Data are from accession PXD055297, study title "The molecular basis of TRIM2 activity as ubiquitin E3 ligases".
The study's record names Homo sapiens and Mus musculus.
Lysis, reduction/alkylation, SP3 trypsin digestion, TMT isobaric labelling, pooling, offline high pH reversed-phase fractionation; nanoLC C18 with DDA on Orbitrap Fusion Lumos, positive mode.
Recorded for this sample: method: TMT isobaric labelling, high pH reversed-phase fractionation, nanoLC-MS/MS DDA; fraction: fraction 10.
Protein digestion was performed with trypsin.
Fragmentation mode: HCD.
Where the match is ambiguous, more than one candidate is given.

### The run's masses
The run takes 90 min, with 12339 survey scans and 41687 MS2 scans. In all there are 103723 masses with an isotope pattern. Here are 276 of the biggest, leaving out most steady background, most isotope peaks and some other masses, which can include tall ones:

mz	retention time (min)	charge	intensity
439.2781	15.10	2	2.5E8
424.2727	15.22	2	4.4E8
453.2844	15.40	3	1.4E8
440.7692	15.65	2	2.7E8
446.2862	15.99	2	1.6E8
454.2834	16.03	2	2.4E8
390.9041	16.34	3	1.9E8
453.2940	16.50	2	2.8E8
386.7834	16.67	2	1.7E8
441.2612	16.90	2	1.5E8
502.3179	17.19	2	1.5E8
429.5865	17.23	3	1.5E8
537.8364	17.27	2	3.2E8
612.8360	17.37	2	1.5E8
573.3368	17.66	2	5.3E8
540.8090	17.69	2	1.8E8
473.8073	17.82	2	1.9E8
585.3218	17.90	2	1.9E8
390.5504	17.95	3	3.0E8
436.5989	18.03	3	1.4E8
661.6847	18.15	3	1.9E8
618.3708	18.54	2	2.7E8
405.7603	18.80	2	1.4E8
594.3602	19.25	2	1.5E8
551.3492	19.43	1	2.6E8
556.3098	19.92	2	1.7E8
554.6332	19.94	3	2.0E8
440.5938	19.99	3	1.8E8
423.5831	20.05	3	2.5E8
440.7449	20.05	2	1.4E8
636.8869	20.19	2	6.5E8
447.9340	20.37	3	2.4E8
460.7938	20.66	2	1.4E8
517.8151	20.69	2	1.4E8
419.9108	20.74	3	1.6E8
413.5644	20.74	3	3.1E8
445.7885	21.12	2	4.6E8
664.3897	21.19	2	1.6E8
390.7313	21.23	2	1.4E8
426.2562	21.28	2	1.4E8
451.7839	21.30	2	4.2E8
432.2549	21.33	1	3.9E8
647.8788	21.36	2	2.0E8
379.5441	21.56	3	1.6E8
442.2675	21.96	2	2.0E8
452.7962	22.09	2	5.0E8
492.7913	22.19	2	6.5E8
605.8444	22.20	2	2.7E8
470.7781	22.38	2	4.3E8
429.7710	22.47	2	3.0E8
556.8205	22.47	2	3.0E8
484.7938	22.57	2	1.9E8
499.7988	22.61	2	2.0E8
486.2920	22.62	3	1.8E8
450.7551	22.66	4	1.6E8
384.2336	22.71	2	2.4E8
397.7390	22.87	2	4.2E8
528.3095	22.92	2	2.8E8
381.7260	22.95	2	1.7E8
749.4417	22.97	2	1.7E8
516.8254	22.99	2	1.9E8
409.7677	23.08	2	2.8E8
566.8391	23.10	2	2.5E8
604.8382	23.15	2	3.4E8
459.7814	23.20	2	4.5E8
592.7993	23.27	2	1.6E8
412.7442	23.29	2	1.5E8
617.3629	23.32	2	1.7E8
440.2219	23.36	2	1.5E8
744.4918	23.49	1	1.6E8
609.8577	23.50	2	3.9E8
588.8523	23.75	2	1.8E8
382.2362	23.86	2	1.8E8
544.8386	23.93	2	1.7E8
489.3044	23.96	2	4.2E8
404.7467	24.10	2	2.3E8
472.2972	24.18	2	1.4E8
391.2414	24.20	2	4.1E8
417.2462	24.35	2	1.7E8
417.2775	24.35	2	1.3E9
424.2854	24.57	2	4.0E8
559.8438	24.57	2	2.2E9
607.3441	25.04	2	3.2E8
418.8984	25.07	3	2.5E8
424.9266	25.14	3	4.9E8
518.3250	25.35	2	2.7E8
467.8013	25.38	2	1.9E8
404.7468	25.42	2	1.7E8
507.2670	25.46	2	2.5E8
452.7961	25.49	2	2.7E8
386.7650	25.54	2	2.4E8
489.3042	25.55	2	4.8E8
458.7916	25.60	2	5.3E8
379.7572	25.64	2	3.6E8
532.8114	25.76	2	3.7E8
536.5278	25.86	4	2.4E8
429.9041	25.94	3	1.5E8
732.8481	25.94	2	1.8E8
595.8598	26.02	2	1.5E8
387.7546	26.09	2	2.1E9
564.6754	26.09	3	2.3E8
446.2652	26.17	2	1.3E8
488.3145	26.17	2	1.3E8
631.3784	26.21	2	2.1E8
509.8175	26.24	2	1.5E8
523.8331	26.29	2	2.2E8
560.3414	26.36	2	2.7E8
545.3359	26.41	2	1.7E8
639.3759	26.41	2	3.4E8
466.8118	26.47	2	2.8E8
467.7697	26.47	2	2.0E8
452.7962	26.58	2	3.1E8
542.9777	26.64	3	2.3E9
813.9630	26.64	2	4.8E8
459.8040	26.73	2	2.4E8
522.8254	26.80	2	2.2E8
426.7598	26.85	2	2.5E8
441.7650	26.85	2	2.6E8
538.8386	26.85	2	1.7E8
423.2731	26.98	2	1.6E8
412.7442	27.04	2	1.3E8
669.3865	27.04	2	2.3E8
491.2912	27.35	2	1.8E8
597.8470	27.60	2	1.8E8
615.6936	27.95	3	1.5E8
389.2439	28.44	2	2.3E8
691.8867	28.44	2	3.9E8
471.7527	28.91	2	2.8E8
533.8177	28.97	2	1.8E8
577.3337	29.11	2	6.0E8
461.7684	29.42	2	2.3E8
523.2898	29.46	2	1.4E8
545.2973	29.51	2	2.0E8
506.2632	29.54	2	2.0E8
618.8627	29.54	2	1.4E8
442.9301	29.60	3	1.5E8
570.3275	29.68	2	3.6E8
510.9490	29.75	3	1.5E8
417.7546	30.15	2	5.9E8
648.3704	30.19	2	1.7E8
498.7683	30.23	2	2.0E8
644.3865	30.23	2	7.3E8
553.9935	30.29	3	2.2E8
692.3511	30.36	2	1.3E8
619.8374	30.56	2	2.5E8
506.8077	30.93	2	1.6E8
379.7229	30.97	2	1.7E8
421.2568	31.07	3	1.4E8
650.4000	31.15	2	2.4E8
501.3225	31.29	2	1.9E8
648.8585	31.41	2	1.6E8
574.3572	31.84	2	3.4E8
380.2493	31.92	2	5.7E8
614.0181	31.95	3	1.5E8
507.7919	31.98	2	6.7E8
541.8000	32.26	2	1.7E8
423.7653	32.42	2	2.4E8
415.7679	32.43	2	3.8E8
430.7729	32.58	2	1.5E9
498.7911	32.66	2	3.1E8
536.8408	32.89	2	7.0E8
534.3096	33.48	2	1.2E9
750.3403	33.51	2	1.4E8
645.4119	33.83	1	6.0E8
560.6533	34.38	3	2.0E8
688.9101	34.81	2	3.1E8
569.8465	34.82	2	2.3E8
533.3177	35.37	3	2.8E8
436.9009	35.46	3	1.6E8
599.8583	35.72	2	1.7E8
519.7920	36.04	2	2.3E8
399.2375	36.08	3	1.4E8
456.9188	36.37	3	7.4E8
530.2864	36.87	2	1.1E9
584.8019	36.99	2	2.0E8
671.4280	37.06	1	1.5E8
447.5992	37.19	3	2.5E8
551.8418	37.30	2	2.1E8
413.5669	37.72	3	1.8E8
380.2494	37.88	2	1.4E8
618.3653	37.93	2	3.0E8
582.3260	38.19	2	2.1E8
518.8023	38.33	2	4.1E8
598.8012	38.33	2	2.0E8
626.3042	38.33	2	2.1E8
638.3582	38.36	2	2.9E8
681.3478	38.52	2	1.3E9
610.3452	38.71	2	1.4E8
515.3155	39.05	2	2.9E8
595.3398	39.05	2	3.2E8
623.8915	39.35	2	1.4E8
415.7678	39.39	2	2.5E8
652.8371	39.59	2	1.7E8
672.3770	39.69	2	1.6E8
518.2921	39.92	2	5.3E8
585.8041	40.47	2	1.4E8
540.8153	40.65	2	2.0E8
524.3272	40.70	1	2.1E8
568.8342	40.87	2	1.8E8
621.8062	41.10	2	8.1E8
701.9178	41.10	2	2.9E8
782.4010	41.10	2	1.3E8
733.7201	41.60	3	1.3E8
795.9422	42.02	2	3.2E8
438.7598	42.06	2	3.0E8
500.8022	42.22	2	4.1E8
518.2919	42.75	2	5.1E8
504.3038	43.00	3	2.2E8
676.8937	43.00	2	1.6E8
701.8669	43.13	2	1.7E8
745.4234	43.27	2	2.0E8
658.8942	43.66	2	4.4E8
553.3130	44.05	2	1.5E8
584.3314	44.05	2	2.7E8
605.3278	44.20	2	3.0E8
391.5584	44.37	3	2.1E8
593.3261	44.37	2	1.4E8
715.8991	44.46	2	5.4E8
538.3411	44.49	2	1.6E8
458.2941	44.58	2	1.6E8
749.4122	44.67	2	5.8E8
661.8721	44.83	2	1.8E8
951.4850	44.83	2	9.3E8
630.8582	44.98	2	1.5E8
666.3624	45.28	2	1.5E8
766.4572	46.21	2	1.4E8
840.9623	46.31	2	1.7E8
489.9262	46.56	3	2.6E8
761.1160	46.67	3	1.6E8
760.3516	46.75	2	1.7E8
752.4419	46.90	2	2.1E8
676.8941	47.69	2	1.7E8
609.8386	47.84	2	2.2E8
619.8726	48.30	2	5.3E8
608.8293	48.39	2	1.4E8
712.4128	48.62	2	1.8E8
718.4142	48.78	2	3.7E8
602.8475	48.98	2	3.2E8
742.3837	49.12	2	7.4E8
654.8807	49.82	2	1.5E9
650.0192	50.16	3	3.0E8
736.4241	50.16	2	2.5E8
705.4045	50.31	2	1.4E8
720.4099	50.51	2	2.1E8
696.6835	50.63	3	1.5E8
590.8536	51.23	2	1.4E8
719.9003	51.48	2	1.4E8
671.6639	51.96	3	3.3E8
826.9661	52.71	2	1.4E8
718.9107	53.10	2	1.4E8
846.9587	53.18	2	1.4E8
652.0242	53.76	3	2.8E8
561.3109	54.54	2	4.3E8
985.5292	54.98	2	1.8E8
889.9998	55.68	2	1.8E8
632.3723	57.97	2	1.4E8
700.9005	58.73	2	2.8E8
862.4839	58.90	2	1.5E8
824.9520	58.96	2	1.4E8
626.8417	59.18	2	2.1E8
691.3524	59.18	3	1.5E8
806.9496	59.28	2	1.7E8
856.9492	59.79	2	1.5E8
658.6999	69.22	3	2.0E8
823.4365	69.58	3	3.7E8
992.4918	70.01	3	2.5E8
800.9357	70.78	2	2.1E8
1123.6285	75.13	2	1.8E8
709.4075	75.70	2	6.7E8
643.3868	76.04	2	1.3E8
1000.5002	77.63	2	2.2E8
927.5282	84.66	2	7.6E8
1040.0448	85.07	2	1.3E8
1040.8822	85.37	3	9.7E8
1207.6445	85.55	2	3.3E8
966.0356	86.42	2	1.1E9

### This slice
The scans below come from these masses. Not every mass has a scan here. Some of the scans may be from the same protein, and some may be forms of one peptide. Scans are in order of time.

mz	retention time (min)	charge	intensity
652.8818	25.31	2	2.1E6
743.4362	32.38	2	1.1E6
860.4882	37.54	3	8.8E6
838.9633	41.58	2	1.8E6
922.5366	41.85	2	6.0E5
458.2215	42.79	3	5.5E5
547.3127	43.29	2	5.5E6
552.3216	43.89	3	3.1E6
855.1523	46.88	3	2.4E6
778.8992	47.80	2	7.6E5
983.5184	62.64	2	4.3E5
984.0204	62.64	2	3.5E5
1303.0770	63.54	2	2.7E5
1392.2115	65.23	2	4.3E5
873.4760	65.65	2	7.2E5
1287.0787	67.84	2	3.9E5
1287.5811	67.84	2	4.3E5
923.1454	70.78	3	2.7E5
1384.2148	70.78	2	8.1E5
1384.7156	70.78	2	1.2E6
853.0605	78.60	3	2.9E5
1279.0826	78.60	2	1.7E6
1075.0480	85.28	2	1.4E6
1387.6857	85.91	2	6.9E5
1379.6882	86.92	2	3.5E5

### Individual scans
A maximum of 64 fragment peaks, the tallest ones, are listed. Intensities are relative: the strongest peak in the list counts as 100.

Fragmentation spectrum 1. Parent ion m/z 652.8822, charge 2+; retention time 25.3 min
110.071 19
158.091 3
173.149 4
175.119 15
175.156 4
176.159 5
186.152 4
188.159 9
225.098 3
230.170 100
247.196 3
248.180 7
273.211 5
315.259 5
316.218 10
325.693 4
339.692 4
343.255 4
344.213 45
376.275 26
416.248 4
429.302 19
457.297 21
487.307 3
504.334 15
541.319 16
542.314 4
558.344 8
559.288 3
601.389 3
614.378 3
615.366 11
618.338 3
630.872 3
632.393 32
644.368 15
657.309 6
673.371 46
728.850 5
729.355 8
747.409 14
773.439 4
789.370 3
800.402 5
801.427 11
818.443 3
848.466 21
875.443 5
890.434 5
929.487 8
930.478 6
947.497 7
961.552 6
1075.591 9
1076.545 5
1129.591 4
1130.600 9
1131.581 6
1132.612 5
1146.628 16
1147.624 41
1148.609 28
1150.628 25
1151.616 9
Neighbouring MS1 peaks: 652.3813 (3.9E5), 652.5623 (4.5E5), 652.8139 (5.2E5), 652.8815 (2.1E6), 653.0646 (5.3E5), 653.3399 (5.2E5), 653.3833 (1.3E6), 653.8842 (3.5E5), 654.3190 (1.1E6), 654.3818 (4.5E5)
Fragment matches: cleaved tag (230.170), a1 (316.218), b1 (344.213), y1 (376.275), a2 (429.302), b2 (457.297), y2-NH3 (487.307), y2 (504.334), b3-NH3 (541.319), b3 (558.344), y3-H2O (614.378), y3-NH3 (615.366), y3 (632.393), parent-NH3 2+ (644.368), b4 (673.371), a5 (773.439), b5 (801.427), y5 (848.466), b6 (929.487), y6 (961.552)
Best candidate: (tmt)-NITDQQK(tmt) (prob. 0.95)

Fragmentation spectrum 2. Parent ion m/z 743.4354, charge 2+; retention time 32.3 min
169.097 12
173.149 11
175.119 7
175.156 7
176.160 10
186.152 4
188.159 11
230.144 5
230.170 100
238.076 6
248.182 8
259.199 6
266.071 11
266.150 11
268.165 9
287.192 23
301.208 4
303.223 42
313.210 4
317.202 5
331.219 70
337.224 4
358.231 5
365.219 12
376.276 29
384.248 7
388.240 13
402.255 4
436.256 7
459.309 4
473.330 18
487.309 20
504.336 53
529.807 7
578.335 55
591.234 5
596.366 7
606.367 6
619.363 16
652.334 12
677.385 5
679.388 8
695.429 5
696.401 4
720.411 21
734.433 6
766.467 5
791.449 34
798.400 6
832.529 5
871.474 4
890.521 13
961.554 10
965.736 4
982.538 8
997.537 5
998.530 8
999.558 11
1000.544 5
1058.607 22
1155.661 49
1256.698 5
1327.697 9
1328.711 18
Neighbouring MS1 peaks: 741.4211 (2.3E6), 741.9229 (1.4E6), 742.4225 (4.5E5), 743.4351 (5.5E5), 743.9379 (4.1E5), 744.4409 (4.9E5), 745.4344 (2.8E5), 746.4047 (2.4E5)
Fragment matches: internal-PA (169.097), cleaved tag (230.170), internal-PPA (266.150), internal-PAV (268.165), a1 (303.223), b1 (331.219), internal-PPAV (365.219), y1 (376.276), internal-PPAVA (436.256), y2-NH3 (487.309), y2 (504.336), y8 2+ (529.807), y9 2+ (578.335), b4 (596.366), y3 (619.363), b5 (695.429), y4 (720.411), parent-H2O 2+ (734.433), b6 (766.467), y5 (791.449), y6 (890.521), y7 (961.554), b8 (982.538), y8 (1058.607), y9 (1155.661)
Best candidate: (tmt)-TPPAVATDQK(tmt) (prob. 0.99)

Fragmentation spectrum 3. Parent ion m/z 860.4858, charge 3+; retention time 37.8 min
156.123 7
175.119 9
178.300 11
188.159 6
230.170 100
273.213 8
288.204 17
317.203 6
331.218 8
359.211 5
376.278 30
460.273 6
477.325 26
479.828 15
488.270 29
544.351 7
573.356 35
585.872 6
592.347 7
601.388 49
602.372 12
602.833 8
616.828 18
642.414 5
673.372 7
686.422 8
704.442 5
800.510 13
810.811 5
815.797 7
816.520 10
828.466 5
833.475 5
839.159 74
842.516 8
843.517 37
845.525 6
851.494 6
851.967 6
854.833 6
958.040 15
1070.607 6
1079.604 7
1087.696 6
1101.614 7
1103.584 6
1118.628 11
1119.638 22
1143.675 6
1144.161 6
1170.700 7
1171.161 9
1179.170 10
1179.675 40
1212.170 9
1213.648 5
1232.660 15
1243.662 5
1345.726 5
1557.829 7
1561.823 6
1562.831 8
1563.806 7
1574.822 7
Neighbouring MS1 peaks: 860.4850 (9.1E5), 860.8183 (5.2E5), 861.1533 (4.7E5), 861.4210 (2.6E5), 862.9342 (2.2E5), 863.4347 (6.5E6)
Fragment matches: cleaved tag (230.170), a1 (331.218), b1 (359.211), y1 (376.278), y4 2+ (479.828), y5 2+ (544.351), y3 (601.388), b6 2+ (616.828), b7 2+ (673.372), parent-CH4SO 3+ (839.159), b3 (845.525), y5 (1087.696), b5 (1103.584), b6 (1232.660), b7 (1345.726)
Best candidate: (tmt)-EK(tmt)EEEELM(ox)EK(tmt)PQK(tmt) (prob. 0.99)

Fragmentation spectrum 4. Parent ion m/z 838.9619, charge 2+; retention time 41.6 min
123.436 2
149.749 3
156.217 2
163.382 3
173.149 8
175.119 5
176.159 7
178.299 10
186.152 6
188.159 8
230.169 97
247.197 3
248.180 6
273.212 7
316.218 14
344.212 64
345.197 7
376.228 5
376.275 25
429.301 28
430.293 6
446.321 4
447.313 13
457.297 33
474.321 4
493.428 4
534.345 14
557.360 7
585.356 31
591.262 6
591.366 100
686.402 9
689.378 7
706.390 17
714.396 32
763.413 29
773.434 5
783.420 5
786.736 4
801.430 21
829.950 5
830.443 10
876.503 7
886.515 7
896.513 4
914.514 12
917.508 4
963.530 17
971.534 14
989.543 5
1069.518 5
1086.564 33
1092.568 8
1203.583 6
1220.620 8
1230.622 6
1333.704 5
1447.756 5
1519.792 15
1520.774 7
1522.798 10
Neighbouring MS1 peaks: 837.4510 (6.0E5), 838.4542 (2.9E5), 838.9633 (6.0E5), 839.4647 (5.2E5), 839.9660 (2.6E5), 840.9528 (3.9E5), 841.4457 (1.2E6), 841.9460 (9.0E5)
Fragment matches: cleaved tag (230.169), a1 (316.218), b1 (344.212), y1 (376.275), a2 (429.301), y2 (447.313), b2 (457.297), y3 (534.345), a3 (557.360), b3 (585.356), y4 (591.366), a4 (686.402), y5 (706.390), b4 (714.396), y6 (763.413), a5 (773.434), b5-H2O (783.420), b5 (801.430), parent-H2O 2+ (829.950), parent-NH3 2+ (830.443), y7 (876.503), a6 (886.515), b6 (914.514), y8 (963.530), b7 (971.534), b8 (1086.564), y9 (1092.568), y10 (1220.620), b10 (1230.622), y11 (1333.704)
Best candidate: (tmt)-NIQESLGN(deam)GSAK(tmt) (prob. 0.99)

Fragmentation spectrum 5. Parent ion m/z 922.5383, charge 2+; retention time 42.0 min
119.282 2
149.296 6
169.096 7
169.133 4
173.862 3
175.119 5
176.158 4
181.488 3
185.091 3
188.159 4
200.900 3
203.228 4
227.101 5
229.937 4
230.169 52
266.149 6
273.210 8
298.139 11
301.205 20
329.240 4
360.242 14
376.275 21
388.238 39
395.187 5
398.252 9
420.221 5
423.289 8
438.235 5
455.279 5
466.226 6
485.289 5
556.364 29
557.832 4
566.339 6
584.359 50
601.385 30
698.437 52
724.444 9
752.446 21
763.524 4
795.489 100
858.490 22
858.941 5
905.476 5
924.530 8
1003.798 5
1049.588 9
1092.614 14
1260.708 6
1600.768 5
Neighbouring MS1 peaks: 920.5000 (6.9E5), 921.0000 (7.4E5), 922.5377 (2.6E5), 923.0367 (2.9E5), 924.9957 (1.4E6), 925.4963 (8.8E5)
Fragment matches: internal-PA (169.096), internal-SP (185.091), internal-EP (227.101), cleaved tag (230.169), internal-PAP (266.149), a1 (273.210), internal-PAE (298.139), b1 (301.205), a2 (360.242), y1 (376.275), b2 (388.238), internal-PPPQ (420.221), internal-PAPAE (466.226), b3 (485.289), a4 (556.364), b4 (584.359), y3 (601.385), y4 (698.437), b6 (752.446), y5 (795.489), y6 (924.530), y8 (1092.614), y10 (1260.708)
Best candidate: (tmt)-ASPVPAPAEPPPQK(tmt) (prob. 0.99)

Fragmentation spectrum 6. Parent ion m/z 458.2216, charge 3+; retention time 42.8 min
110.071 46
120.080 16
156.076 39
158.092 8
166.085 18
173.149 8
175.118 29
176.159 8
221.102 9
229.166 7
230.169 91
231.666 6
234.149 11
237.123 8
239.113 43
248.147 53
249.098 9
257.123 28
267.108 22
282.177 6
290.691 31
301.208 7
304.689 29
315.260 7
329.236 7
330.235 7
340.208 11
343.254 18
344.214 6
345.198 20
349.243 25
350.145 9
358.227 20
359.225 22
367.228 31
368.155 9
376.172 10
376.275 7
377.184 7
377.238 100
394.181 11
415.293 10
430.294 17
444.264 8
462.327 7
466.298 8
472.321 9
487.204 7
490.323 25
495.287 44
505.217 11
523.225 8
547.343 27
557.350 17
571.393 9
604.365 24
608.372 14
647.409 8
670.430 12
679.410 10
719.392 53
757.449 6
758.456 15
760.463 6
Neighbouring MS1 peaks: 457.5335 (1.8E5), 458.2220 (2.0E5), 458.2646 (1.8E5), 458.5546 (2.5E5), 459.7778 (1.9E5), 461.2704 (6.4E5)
Fragment matches: Imm-H (110.071), Imm-F (120.080), y1 (156.076), cleaved tag (230.169), y2-H2O (239.113), y2 (257.123), a1 (349.243), internal-EHT-H2O (350.145), internal-EHT (368.155), y3-H2O (376.172), b1 (377.238), y3 (394.181), a2 (462.327), b2 (490.323), y4-H2O (505.217), y4 (523.225), b3 (547.343), b4 (604.365), b5 (719.392)
Best candidate: (tmt)-FLGGDMEHTH (prob. 0.99)

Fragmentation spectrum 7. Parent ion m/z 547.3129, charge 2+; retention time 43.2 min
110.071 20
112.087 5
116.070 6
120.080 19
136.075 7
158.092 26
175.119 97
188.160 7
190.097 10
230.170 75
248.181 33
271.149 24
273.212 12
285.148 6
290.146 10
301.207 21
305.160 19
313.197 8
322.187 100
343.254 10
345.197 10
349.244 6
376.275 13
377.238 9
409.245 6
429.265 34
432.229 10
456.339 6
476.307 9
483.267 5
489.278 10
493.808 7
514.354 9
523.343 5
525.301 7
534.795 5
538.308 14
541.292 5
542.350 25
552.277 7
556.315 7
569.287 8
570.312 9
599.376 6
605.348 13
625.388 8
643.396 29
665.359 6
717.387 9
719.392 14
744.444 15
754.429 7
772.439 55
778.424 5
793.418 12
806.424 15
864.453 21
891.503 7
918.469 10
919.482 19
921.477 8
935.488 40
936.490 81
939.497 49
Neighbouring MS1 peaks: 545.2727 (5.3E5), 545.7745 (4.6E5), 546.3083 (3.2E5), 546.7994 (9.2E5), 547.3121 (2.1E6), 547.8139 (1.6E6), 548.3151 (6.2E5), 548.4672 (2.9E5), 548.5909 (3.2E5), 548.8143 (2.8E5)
Fragment matches: Imm-R-NH3 (112.087), Imm-F (120.080), y1-NH3 (158.092), y1 (175.119), cleaved tag (230.170), a1 (273.212), b1 (301.207), y2-NH3 (305.160), y2 (322.187), b2 (429.265), a3 (514.354), parent-H2O 2+ (538.308), b3 (542.350), y4 (552.277), b4-H2O (625.388), b4 (643.396), y5 (665.359), a5 (744.444), b5-H2O (754.429), b5 (772.439), y6 (793.418)
Best candidate: (tmt)-AQLTEFR (prob. 0.99)

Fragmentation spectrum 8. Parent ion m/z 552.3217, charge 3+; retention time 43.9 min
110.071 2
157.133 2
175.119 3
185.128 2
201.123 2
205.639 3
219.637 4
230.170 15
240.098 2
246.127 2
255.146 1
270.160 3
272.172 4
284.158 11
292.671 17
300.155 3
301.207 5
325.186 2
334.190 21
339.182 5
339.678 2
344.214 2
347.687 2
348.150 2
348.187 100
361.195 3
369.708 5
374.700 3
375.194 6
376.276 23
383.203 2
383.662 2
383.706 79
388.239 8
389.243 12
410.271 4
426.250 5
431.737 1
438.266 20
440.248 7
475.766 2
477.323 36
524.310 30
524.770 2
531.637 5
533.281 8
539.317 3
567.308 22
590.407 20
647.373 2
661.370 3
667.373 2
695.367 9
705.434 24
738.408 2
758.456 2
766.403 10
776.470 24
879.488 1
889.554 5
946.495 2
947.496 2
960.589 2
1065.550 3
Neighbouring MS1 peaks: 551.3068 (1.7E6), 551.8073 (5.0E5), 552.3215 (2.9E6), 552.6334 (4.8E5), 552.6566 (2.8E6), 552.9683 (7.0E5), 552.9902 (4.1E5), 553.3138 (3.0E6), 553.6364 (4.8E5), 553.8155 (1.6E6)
Fragment matches: Imm-H (110.071), internal-AL-CO (157.133), internal-AL (185.128), b2 2+ (219.637), cleaved tag (230.170), b3 2+ (284.158), internal-LAD (300.155), b1 (301.207), b4-H2O 2+ (339.182), b4-NH3 2+ (339.678), y4-H2O 2+ (344.214), b4 2+ (348.187), b5-H2O 2+ (374.700), b5-NH3 2+ (375.194), y1 (376.276), b5 2+ (383.706), a2 (410.271), b6-NH3 2+ (431.737), b2 (438.266), b6 2+ (440.248), b7 2+ (475.766), y2 (477.323), b8-NH3 2+ (524.770), b8 2+ (533.281), a3 (539.317), b3 (567.308), y3 (590.407), a4 (667.373), b4 (695.367), y4 (705.434), a5 (738.408), y5-H2O (758.456), b5 (766.403), y5 (776.470), b6 (879.488), y6 (889.554), y7 (960.589), b8 (1065.550)
Best candidate: (tmt)-AHEQALADLTK(tmt) (prob. 0.99)

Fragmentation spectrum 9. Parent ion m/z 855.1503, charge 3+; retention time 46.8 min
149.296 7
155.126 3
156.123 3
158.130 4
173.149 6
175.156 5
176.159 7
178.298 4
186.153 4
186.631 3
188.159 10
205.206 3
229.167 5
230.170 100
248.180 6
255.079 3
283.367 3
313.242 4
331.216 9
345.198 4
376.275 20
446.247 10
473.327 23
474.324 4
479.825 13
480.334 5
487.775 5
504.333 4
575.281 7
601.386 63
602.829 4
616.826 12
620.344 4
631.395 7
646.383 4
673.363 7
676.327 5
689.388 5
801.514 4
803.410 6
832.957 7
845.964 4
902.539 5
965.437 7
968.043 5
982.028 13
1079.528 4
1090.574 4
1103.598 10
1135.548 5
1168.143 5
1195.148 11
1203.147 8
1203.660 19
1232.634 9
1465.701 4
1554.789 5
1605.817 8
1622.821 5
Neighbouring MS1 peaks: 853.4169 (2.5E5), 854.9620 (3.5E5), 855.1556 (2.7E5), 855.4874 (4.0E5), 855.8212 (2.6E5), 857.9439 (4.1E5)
Relative to scan 3, this peptide measures about 16.01 Da lighter. Recurring here: scan 3's b5, b6, b6 2+, b7 2+, y1, y3 and y4 2+.
Fragment matches: cleaved tag (230.170), a1 (331.216), y1 (376.275), y4 2+ (479.825), b4 2+ (487.775), y2 (504.333), y3 (601.386), b6 2+ (616.826), b7 2+ (673.363), b9 2+ (803.410), b10 2+ (982.028), b5 (1103.598), b6 (1232.634), b9 (1605.817)
Best candidate: (tmt)-EK(tmt)EEEELMEK(tmt)PQK(tmt) (prob. 0.99)

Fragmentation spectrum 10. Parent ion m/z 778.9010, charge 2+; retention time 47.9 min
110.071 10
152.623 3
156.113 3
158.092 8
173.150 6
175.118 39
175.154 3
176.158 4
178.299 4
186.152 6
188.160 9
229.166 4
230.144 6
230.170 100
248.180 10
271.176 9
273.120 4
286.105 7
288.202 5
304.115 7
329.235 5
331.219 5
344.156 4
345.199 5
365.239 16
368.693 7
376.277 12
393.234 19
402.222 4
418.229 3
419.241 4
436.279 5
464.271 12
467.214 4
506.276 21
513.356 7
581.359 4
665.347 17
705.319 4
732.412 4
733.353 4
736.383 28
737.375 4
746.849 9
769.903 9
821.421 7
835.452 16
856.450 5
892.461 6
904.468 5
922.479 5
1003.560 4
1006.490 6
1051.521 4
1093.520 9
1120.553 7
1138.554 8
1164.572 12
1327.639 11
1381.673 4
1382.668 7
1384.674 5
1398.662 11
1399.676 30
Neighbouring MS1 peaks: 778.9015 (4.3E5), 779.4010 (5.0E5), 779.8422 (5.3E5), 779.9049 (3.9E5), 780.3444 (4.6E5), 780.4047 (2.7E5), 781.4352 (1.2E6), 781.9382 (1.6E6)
Fragment matches: y1-NH3 (158.092), y1 (175.118), cleaved tag (230.170), y2-NH3 (271.176), internal-ASN (273.120), internal-SES-H2O (286.105), y2 (288.202), internal-SES (304.115), internal-ASNA (344.156), a1 (365.239), b1 (393.234), y3-NH3 (402.222), y3 (419.241), a2 (436.279), b2 (464.271), y4 (506.276), b4 (665.347), y6-NH3 (705.319), b5 (736.383), parent-H2O 2+ (769.903), y7 (821.421), b6 (835.452), y8 (892.461), b7-H2O (904.468), b7 (922.479), y9 (1006.490), b8 (1051.521), y10 (1093.520), b9-H2O (1120.553), b9 (1138.554), y11 (1164.572), b11 (1382.668)
Best candidate: (tmt)-YASNAVSESMIR (prob. 0.99)

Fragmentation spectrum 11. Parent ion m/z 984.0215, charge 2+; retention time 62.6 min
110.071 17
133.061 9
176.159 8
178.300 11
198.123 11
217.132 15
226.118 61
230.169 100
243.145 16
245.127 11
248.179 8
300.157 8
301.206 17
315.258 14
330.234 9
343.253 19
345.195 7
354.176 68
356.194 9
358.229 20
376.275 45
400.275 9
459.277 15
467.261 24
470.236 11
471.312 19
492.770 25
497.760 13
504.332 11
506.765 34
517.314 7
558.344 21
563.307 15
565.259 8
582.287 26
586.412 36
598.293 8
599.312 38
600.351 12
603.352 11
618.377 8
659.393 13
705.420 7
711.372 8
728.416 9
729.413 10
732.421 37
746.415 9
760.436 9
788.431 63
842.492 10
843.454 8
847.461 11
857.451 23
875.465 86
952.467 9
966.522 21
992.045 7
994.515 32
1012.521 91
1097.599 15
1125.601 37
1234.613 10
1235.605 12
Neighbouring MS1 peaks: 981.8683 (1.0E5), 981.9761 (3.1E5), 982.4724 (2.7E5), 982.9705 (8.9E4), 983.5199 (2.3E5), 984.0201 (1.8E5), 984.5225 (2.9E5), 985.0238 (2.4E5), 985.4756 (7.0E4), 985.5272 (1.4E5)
Fragment matches: cleaved tag (230.169), a1 (315.258), b1 (343.253), y1 (376.275), b2 (471.312), y2 (504.332), b3 (600.351), b4 (728.416), b4 isotope (729.413), y4 (732.421), y5 (847.461), b8 (1234.613)
Best candidate: (tmt)-LQEQIYDDPMQK(tmt) isolated at M+1 (prob. 0.90)

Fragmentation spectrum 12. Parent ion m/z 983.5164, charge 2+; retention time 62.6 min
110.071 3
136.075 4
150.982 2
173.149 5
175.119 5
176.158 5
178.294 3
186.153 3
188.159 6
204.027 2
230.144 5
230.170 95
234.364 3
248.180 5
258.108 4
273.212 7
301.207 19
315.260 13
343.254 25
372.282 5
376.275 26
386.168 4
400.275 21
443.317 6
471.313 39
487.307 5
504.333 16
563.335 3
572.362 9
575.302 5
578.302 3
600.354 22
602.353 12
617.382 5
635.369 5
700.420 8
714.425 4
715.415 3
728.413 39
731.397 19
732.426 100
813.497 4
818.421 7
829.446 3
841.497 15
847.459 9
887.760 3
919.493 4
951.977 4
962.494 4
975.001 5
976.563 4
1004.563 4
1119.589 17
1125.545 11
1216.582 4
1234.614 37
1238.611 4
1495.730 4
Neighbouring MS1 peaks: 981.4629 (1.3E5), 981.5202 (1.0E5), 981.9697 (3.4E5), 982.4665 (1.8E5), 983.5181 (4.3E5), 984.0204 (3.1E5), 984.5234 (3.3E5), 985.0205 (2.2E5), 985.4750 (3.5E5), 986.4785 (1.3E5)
Fragment matches: Imm-Y (136.075), cleaved tag (230.170), internal-QE (258.108), a1 (315.260), b1 (343.254), y1 (376.275), internal-QEQ (386.168), a2 (443.317), b2 (471.313), y2-NH3 (487.307), y2 (504.333), a3 (572.362), b3 (600.354), y3 (635.369), a4 (700.420), b4 (728.413), y4 (732.426), a5 (813.497), y5-H2O (829.446), b5 (841.497), y5 (847.459), parent-NH3 2+ (975.001), a6 (976.563), b6 (1004.563), b7 (1119.589), y7 (1125.545), b8 (1234.614), y10 (1495.730)
Best candidate: (tmt)-LQEQIYDDPMQK(tmt) (prob. 0.99)

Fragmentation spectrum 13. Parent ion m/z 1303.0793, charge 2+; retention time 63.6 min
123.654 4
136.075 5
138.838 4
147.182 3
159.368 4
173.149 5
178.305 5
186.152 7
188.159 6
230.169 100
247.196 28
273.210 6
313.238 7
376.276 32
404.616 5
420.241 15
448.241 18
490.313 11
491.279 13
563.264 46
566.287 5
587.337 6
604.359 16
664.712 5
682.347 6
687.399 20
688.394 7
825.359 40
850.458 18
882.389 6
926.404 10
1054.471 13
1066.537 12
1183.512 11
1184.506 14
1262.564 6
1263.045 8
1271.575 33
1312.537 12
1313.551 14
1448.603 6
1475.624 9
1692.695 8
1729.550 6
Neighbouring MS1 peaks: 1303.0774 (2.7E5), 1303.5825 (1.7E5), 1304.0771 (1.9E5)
Fragment matches: Imm-Y (136.075), cleaved tag (230.169), y1 (376.276), a1 (420.241), b1 (448.241), y2 (490.313), b2 (563.264), y3-NH3 (587.337), y3 (604.359), a3 (682.347), y4-CH4SO (687.399), b4 (825.359), y5-CH4SO (850.458), y12-NH3 2+ (882.389), b5 (926.404), b6 (1054.471), y7-CH4SO (1066.537), b7 (1183.512), b7 isotope (1184.506), b8 (1312.537), b8 isotope (1313.551), b9 (1475.624)
Best candidate: (tmt)-W(diox)DFDTQEEYSEYM(ox)NNK(tmt) (prob. 0.90)

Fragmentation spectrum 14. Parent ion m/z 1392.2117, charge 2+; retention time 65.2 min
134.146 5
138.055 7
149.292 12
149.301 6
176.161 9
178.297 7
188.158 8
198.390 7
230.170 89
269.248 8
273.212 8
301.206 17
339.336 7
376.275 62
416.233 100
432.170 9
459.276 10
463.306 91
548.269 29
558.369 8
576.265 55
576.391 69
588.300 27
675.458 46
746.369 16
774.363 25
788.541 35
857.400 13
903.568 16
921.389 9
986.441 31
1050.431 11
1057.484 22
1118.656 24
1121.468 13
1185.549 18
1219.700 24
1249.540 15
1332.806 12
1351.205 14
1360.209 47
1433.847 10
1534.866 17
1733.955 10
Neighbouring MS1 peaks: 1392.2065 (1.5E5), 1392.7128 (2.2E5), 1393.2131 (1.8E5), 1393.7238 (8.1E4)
Fragment matches: cleaved tag (230.170), a1 (273.212), b1 (301.206), y1 (376.275), b2 (416.233), internal-TTND (432.170), y2 (463.306), a3 (548.269), b3 (576.265), y3 (576.391), y4 (675.458), a5 (746.369), b5 (774.363), y5 (788.541), b6-CH4SO (857.400), y6 (903.568), b6 (921.389), b7-CH4SO (986.441), b7 (1050.431), b8-CH4SO (1057.484), y8 (1118.656), b8 (1121.468), y9 (1219.700), b9 (1249.540), y10 (1332.806), parent-CH4SO 2+ (1360.209), y11 (1433.847), y12 (1534.866), y14 (1733.955)
Best candidate: (tmt)-ADC(cam)PTM(ox)EAQTTLTTNDIVISK(tmt) (prob. 0.99)

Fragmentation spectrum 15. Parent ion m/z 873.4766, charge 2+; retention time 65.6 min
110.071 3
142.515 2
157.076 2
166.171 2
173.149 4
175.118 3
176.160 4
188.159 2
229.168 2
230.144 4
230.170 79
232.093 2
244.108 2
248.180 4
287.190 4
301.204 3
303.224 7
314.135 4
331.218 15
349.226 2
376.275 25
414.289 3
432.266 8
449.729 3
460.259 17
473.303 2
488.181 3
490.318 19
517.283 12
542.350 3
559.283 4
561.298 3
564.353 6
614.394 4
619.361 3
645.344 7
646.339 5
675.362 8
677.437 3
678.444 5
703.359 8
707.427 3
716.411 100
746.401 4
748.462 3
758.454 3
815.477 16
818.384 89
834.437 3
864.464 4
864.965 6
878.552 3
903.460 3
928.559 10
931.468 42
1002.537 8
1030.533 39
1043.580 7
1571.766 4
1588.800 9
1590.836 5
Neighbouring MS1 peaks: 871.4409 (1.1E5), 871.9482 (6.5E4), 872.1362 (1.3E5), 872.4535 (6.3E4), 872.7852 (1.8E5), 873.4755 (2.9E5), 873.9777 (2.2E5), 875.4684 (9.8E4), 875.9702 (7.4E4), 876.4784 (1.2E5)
Fragment matches: cleaved tag (230.170), internal-GW (244.108), a1 (303.224), b1 (331.218), y1 (376.275), a2 (432.266), b2 (460.259), y2 (490.318), b3 (517.283), y3 (619.361), a4 (675.362), b4 (703.359), y4 (716.411), y5 (815.477), b5 (818.384), parent-H2O 2+ (864.464), parent-NH3 2+ (864.965), y6 (928.559), b6 (931.468), a7 (1002.537), b7 (1030.533), y7 (1043.580)
Best candidate: (tmt)-TEGWDIVPENK(tmt) (prob. 0.99)

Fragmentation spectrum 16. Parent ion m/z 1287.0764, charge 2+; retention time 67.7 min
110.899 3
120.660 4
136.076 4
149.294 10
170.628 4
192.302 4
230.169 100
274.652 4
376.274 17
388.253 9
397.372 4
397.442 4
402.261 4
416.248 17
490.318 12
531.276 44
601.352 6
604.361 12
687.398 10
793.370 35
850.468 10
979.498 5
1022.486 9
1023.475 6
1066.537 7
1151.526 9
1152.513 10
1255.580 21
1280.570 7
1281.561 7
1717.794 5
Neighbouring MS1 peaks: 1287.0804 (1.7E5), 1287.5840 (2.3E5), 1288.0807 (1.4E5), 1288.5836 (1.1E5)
Relative to scan 13, this peptide measures about 32.01 Da lighter. The peaks in common include that scan's y1, y2 and y3. Shifted by that mass: scan 13's b4 to 793.370, b6 to 1022.486, b7 to 1151.526.
Fragment matches: Imm-Y (136.076), cleaved tag (230.169), y1 (376.274), a1 (388.253), b1 (416.248), y2 (490.318), b2 (531.276), y3 (604.361), y4-CH4SO (687.398), b4 (793.370), y6-CH4SO (979.498), b6 (1022.486), y7-CH4SO (1066.537), b7 (1151.526), b8 (1280.570)
Best candidate: (tmt)-WDFDTQEEYSEYM(ox)NNK(tmt) (prob. 0.99)

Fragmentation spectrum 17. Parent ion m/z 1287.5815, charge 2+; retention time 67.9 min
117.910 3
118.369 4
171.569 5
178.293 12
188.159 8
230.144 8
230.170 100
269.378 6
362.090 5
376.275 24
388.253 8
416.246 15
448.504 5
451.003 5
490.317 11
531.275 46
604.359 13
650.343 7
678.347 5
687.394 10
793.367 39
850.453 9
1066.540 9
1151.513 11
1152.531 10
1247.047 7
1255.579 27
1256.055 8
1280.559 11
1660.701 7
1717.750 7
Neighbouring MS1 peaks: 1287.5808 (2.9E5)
Fragment matches: cleaved tag (230.170), y1 (376.275), a1 (388.253), b1 (416.246), y2 (490.317), b2 (531.275), y3 (604.359), a3 (650.343), b3 (678.347), y4-CH4SO (687.394), b4 (793.367), y5-CH4SO (850.453), b7 (1151.513), b8 (1280.559)
Best candidate: (tmt)-WDFDTQEEYSEYM(ox)NNK(tmt) isolated at M+1 (prob. 0.99)

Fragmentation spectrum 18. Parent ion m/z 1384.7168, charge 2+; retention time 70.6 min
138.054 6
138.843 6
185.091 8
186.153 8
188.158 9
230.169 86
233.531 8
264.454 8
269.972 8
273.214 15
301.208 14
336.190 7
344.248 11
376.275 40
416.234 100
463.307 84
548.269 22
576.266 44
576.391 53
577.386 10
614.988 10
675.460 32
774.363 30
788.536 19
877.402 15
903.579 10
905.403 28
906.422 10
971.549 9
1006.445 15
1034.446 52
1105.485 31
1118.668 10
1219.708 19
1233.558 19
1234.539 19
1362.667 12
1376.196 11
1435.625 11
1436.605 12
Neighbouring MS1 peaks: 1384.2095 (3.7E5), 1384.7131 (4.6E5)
Fragment matches: cleaved tag (230.169), a1 (273.214), b1 (301.208), y1 (376.275), b2 (416.234), y2 (463.307), a3 (548.269), b3 (576.266), y3 (576.391), y4 (675.460), b5 (774.363), y5 (788.536), y6 (903.579), b6 (905.403), b7 (1034.446), b8 (1105.485), y8 (1118.668), y9 (1219.708), b11 (1435.625)
Best candidate: (tmt)-ADC(cam)PTMEAQTTLTTNDIVISK(tmt) isolated at M+1 (prob. 0.99)

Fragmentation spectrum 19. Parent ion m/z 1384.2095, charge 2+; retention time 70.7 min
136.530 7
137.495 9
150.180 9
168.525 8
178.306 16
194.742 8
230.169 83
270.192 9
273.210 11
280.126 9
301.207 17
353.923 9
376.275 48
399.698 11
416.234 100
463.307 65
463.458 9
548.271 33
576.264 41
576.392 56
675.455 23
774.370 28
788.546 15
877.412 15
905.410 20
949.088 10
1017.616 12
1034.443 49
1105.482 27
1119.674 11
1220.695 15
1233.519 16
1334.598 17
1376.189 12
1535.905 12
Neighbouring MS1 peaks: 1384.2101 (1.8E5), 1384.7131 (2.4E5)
Compared with scan 14, the neutral mass is about 16.00 Da lighter. The peaks in common include that scan's b2, b3, b5, y1, y2, y3, y4 and y5. Shifted by that mass: that scan's b7 to 1034.443, b8 to 1105.482.
Fragment matches: cleaved tag (230.169), a1 (273.210), b1 (301.207), y1 (376.275), b2 (416.234), y2 (463.307), a3 (548.271), b3 (576.264), y3 (576.392), y4 (675.455), b5 (774.370), y5 (788.546), a6 (877.412), b6 (905.410), y7 (1017.616), b7 (1034.443), b8 (1105.482), b10 (1334.598)
Best candidate: (tmt)-ADC(cam)PTMEAQTTLTTNDIVISK(tmt) (prob. 0.99)

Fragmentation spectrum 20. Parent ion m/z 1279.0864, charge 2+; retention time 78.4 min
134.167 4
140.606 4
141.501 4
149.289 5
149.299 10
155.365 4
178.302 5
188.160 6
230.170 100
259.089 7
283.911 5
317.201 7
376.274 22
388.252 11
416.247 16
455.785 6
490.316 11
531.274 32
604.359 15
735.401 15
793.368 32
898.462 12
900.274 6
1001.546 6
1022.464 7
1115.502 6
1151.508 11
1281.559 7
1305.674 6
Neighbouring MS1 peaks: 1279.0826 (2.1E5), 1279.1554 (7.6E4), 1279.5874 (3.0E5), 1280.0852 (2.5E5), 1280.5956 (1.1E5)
Against scan 16, the neutral mass is about 15.98 Da lighter. The peaks in common include that scan's b1, b2, b4, b6, b7, y1, y2 and y3.
Fragment matches: cleaved tag (230.170), internal-EE (259.089), y1 (376.274), a1 (388.252), b1 (416.247), y2 (490.316), b2 (531.274), y3 (604.359), y4 (735.401), b4 (793.368), y5 (898.462), b6 (1022.464), b7 (1151.508)
Best candidate: (tmt)-WDFDTQEEYSEYMNNK(tmt) (prob. 0.99)

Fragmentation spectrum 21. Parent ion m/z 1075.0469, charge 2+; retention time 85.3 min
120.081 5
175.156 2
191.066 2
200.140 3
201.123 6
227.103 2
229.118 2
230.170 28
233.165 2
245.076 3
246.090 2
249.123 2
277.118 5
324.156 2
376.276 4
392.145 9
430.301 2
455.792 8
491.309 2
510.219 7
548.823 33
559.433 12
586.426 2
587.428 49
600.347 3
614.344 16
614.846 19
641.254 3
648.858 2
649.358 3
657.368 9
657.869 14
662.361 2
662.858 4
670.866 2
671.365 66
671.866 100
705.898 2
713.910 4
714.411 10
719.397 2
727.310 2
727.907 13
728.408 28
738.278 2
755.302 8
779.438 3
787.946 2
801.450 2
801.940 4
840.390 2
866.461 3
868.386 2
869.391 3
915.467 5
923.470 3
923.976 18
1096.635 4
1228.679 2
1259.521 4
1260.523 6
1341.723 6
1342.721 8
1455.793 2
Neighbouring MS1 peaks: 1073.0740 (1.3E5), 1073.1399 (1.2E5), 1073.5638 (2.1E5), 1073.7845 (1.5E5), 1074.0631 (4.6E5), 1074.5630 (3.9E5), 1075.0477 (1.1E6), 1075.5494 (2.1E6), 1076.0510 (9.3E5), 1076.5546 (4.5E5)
Fragment matches: Imm-F (120.081), y2 (191.066), cleaved tag (230.170), internal-PPE (324.156), internal-FED (392.145), internal-PPEAD (510.219), a1 (559.433), b1 (587.428), b7 2+ (614.344), b7 2+ isotope (614.846), b8-H2O 2+ (662.361), b8-NH3 2+ (662.858), b8 2+ (671.365), b8 2+ isotope (671.866), b9-NH3 2+ (719.397), b9 2+ (727.907), b12 2+ (923.470), b6 (1096.635), b8 (1341.723), b8 isotope (1342.721)
Best candidate: (tmt)-K(tmt)PPEADMNIFEDIGD (prob. 0.99)

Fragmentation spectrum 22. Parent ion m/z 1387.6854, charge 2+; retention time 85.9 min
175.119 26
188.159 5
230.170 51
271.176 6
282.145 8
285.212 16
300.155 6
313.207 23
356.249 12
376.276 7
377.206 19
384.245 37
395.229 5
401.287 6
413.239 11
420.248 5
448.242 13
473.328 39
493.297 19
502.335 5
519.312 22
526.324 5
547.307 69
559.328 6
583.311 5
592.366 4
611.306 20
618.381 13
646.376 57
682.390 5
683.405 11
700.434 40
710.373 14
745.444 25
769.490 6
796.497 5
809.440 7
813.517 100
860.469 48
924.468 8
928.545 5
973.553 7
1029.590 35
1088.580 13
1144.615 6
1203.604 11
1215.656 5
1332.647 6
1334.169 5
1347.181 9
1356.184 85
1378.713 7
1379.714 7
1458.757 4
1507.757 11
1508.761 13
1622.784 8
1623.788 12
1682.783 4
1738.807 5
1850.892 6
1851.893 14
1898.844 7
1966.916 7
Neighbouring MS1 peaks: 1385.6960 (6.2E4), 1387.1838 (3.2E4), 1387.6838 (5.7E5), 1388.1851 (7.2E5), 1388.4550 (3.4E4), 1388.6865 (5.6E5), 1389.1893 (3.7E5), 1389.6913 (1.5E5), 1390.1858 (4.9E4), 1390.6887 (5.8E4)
Fragment matches: y1 (175.119), cleaved tag (230.170), y2-NH3 (271.176), internal-PTT-H2O (282.145), internal-PTT (300.155), b1 (377.206), b2-CH4SO (384.245), y3 (401.287), internal-IPTT (413.239), a2 (420.248), b2 (448.242), y4 (502.335), internal-PTTLI (526.324), b3-CH4SO (547.307), a3 (583.311), b3 (611.306), b4-CH4SO (646.376), y6-NH3 (683.405), y6 (700.434), b4 (710.373), b5-CH4SO (745.444), y7-NH3 (796.497), b5 (809.440), y7 (813.517), b6-CH4SO (860.469), b6 (924.468), y8 (928.545), b7-CH4SO (973.553), y9 (1029.590), b8-CH4SO (1088.580), y10 (1144.615), b9-CH4SO (1203.604), y11 (1215.656), b10-CH4SO (1332.647), y12 (1378.713), y12 isotope (1379.714), y13 (1507.757), y13 isotope (1508.761), y14 (1622.784), y14 isotope (1623.788), y16 (1850.892)
Best candidate: (tmt)-M(ox)AYVVDLDDEYADTDIPTTLIR (prob. 0.99)

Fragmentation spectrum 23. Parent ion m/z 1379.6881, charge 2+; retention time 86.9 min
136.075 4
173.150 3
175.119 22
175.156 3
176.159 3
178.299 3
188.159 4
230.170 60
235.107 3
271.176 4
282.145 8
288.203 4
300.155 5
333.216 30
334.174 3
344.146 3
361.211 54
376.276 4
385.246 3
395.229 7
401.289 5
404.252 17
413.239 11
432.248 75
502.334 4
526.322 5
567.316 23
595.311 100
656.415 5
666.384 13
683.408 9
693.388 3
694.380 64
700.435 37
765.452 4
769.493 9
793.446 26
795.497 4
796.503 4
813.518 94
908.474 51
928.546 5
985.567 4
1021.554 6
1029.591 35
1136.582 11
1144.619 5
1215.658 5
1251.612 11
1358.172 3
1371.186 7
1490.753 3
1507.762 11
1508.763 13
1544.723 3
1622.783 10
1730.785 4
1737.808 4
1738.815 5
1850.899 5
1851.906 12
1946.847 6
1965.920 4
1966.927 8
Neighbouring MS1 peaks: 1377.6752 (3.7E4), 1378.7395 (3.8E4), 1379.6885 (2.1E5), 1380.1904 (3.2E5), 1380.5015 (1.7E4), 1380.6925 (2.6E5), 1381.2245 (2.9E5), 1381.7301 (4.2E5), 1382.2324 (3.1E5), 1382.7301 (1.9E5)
Compared with scan 22, this peptide measures about 15.99 Da lighter. The peaks in common include scan 22's y7, y8, y9, y10, y11, y13, y14 and y16. Shifted by that mass: scan 22's b1 to 361.211, b2 to 432.248, b3 to 595.311, b4 to 694.380, b5 to 793.446.
Fragment matches: Imm-Y (136.075), y1 (175.119), cleaved tag (230.170), internal-AY (235.107), y2-NH3 (271.176), internal-PTT-H2O (282.145), y2 (288.203), internal-PTT (300.155), a1 (333.216), internal-AYV (334.174), internal-DLD (344.146), b1 (361.211), y3 (401.289), a2 (404.252), internal-IPTT (413.239), b2 (432.248), y4 (502.334), internal-PTTLI (526.322), a3 (567.316), b3 (595.311), a4 (666.384), y6-NH3 (683.408), b4 (694.380), y6 (700.435), a5 (765.452), b5 (793.446), y7 (813.518), b6 (908.474), y8 (928.546), b7 (1021.554), y9 (1029.591), b8 (1136.582), y10 (1144.619), y11 (1215.658), b9 (1251.612), parent-NH3 2+ (1371.186), y13 (1507.762), y13 isotope (1508.763), y14 (1622.783), y15 (1737.808), y15 isotope (1738.815), y16 (1850.899), y17 (1965.920), y17 isotope (1966.927)
Best candidate: (tmt)-MAYVVDLDDEYADTDIPTTLIR (prob. 0.99)

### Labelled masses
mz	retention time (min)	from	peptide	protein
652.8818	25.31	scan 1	(tmt)-NITDQQK(tmt)	Pclo
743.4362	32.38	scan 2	(tmt)-TPPAVATDQK(tmt)	Pclo
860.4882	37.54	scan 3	(tmt)-EK(tmt)EEEELM(ox)EK(tmt)PQK(tmt)	Ik
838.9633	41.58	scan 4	(tmt)-NIQESLGN(deam)GSAK(tmt)	Orc2
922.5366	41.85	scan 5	(tmt)-ASPVPAPAEPPPQK(tmt)	Pclo
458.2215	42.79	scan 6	(tmt)-FLGGDMEHTH	Ik
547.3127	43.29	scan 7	(tmt)-AQLTEFR	Orc2
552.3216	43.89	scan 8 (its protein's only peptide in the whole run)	(tmt)-AHEQALADLTK(tmt)	Skic2 (rests on one peptide)
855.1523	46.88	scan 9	(tmt)-EK(tmt)EEEELMEK(tmt)PQK(tmt)	Ik
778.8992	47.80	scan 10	(tmt)-YASNAVSESMIR	Dnpep
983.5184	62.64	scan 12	(tmt)-LQEQIYDDPMQK(tmt)	Pclo
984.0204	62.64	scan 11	(tmt)-LQEQIYDDPMQK(tmt) isolated at M+1	Pclo
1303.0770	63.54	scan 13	(tmt)-W(diox)DFDTQEEYSEYM(ox)NNK(tmt)	Ik
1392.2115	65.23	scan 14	(tmt)-ADC(cam)PTM(ox)EAQTTLTTNDIVISK(tmt)	Ik
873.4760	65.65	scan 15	(tmt)-TEGWDIVPENK(tmt)	Dnpep
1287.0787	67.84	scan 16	(tmt)-WDFDTQEEYSEYM(ox)NNK(tmt)	Ik
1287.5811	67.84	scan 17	(tmt)-WDFDTQEEYSEYM(ox)NNK(tmt) isolated at M+1	Ik
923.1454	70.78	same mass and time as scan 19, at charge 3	(tmt)-ADC(cam)PTMEAQTTLTTNDIVISK(tmt)	Ik
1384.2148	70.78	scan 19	(tmt)-ADC(cam)PTMEAQTTLTTNDIVISK(tmt)	Ik
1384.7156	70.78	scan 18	(tmt)-ADC(cam)PTMEAQTTLTTNDIVISK(tmt) isolated at M+1	Ik
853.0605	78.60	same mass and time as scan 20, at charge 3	(tmt)-WDFDTQEEYSEYMNNK(tmt)	Ik
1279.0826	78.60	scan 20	(tmt)-WDFDTQEEYSEYMNNK(tmt)	Ik
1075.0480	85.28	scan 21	(tmt)-K(tmt)PPEADMNIFEDIGD	Ik
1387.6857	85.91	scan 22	(tmt)-M(ox)AYVVDLDDEYADTDIPTTLIR	Ik
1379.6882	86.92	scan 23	(tmt)-MAYVVDLDDEYADTDIPTTLIR	Ik

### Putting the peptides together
- Scans 1, 2, 5, 11 and 12: 4 peptides of Protein piccolo (Pclo, Q9QYX7). These scans cover residues 1072-1085, 1120-1129, 1930-1941 and 4176-4182 of its 5068 residues.
- Scans 3, 6, 9, 13, 14, 16, 17, 18, 19, 20, 21, 22 and 23: 6 peptides of Protein Red (Ik, Q9Z1M8). These scans cover residues 152-161, 182-194, 237-258, 261-281, 310-324 and 481-496 of its 557 residues.
- Scans 4 and 7: 2 peptides of Origin recognition complex subunit 2 (Orc2, Q60862). These scans cover residues 77-88 and 533-539 of its 576 residues.
- Scans 10 and 15: 2 peptides of Aspartyl aminopeptidase (Dnpep, Q9Z2W0). These scans cover residues 51-61 and 379-390 of its 473 residues.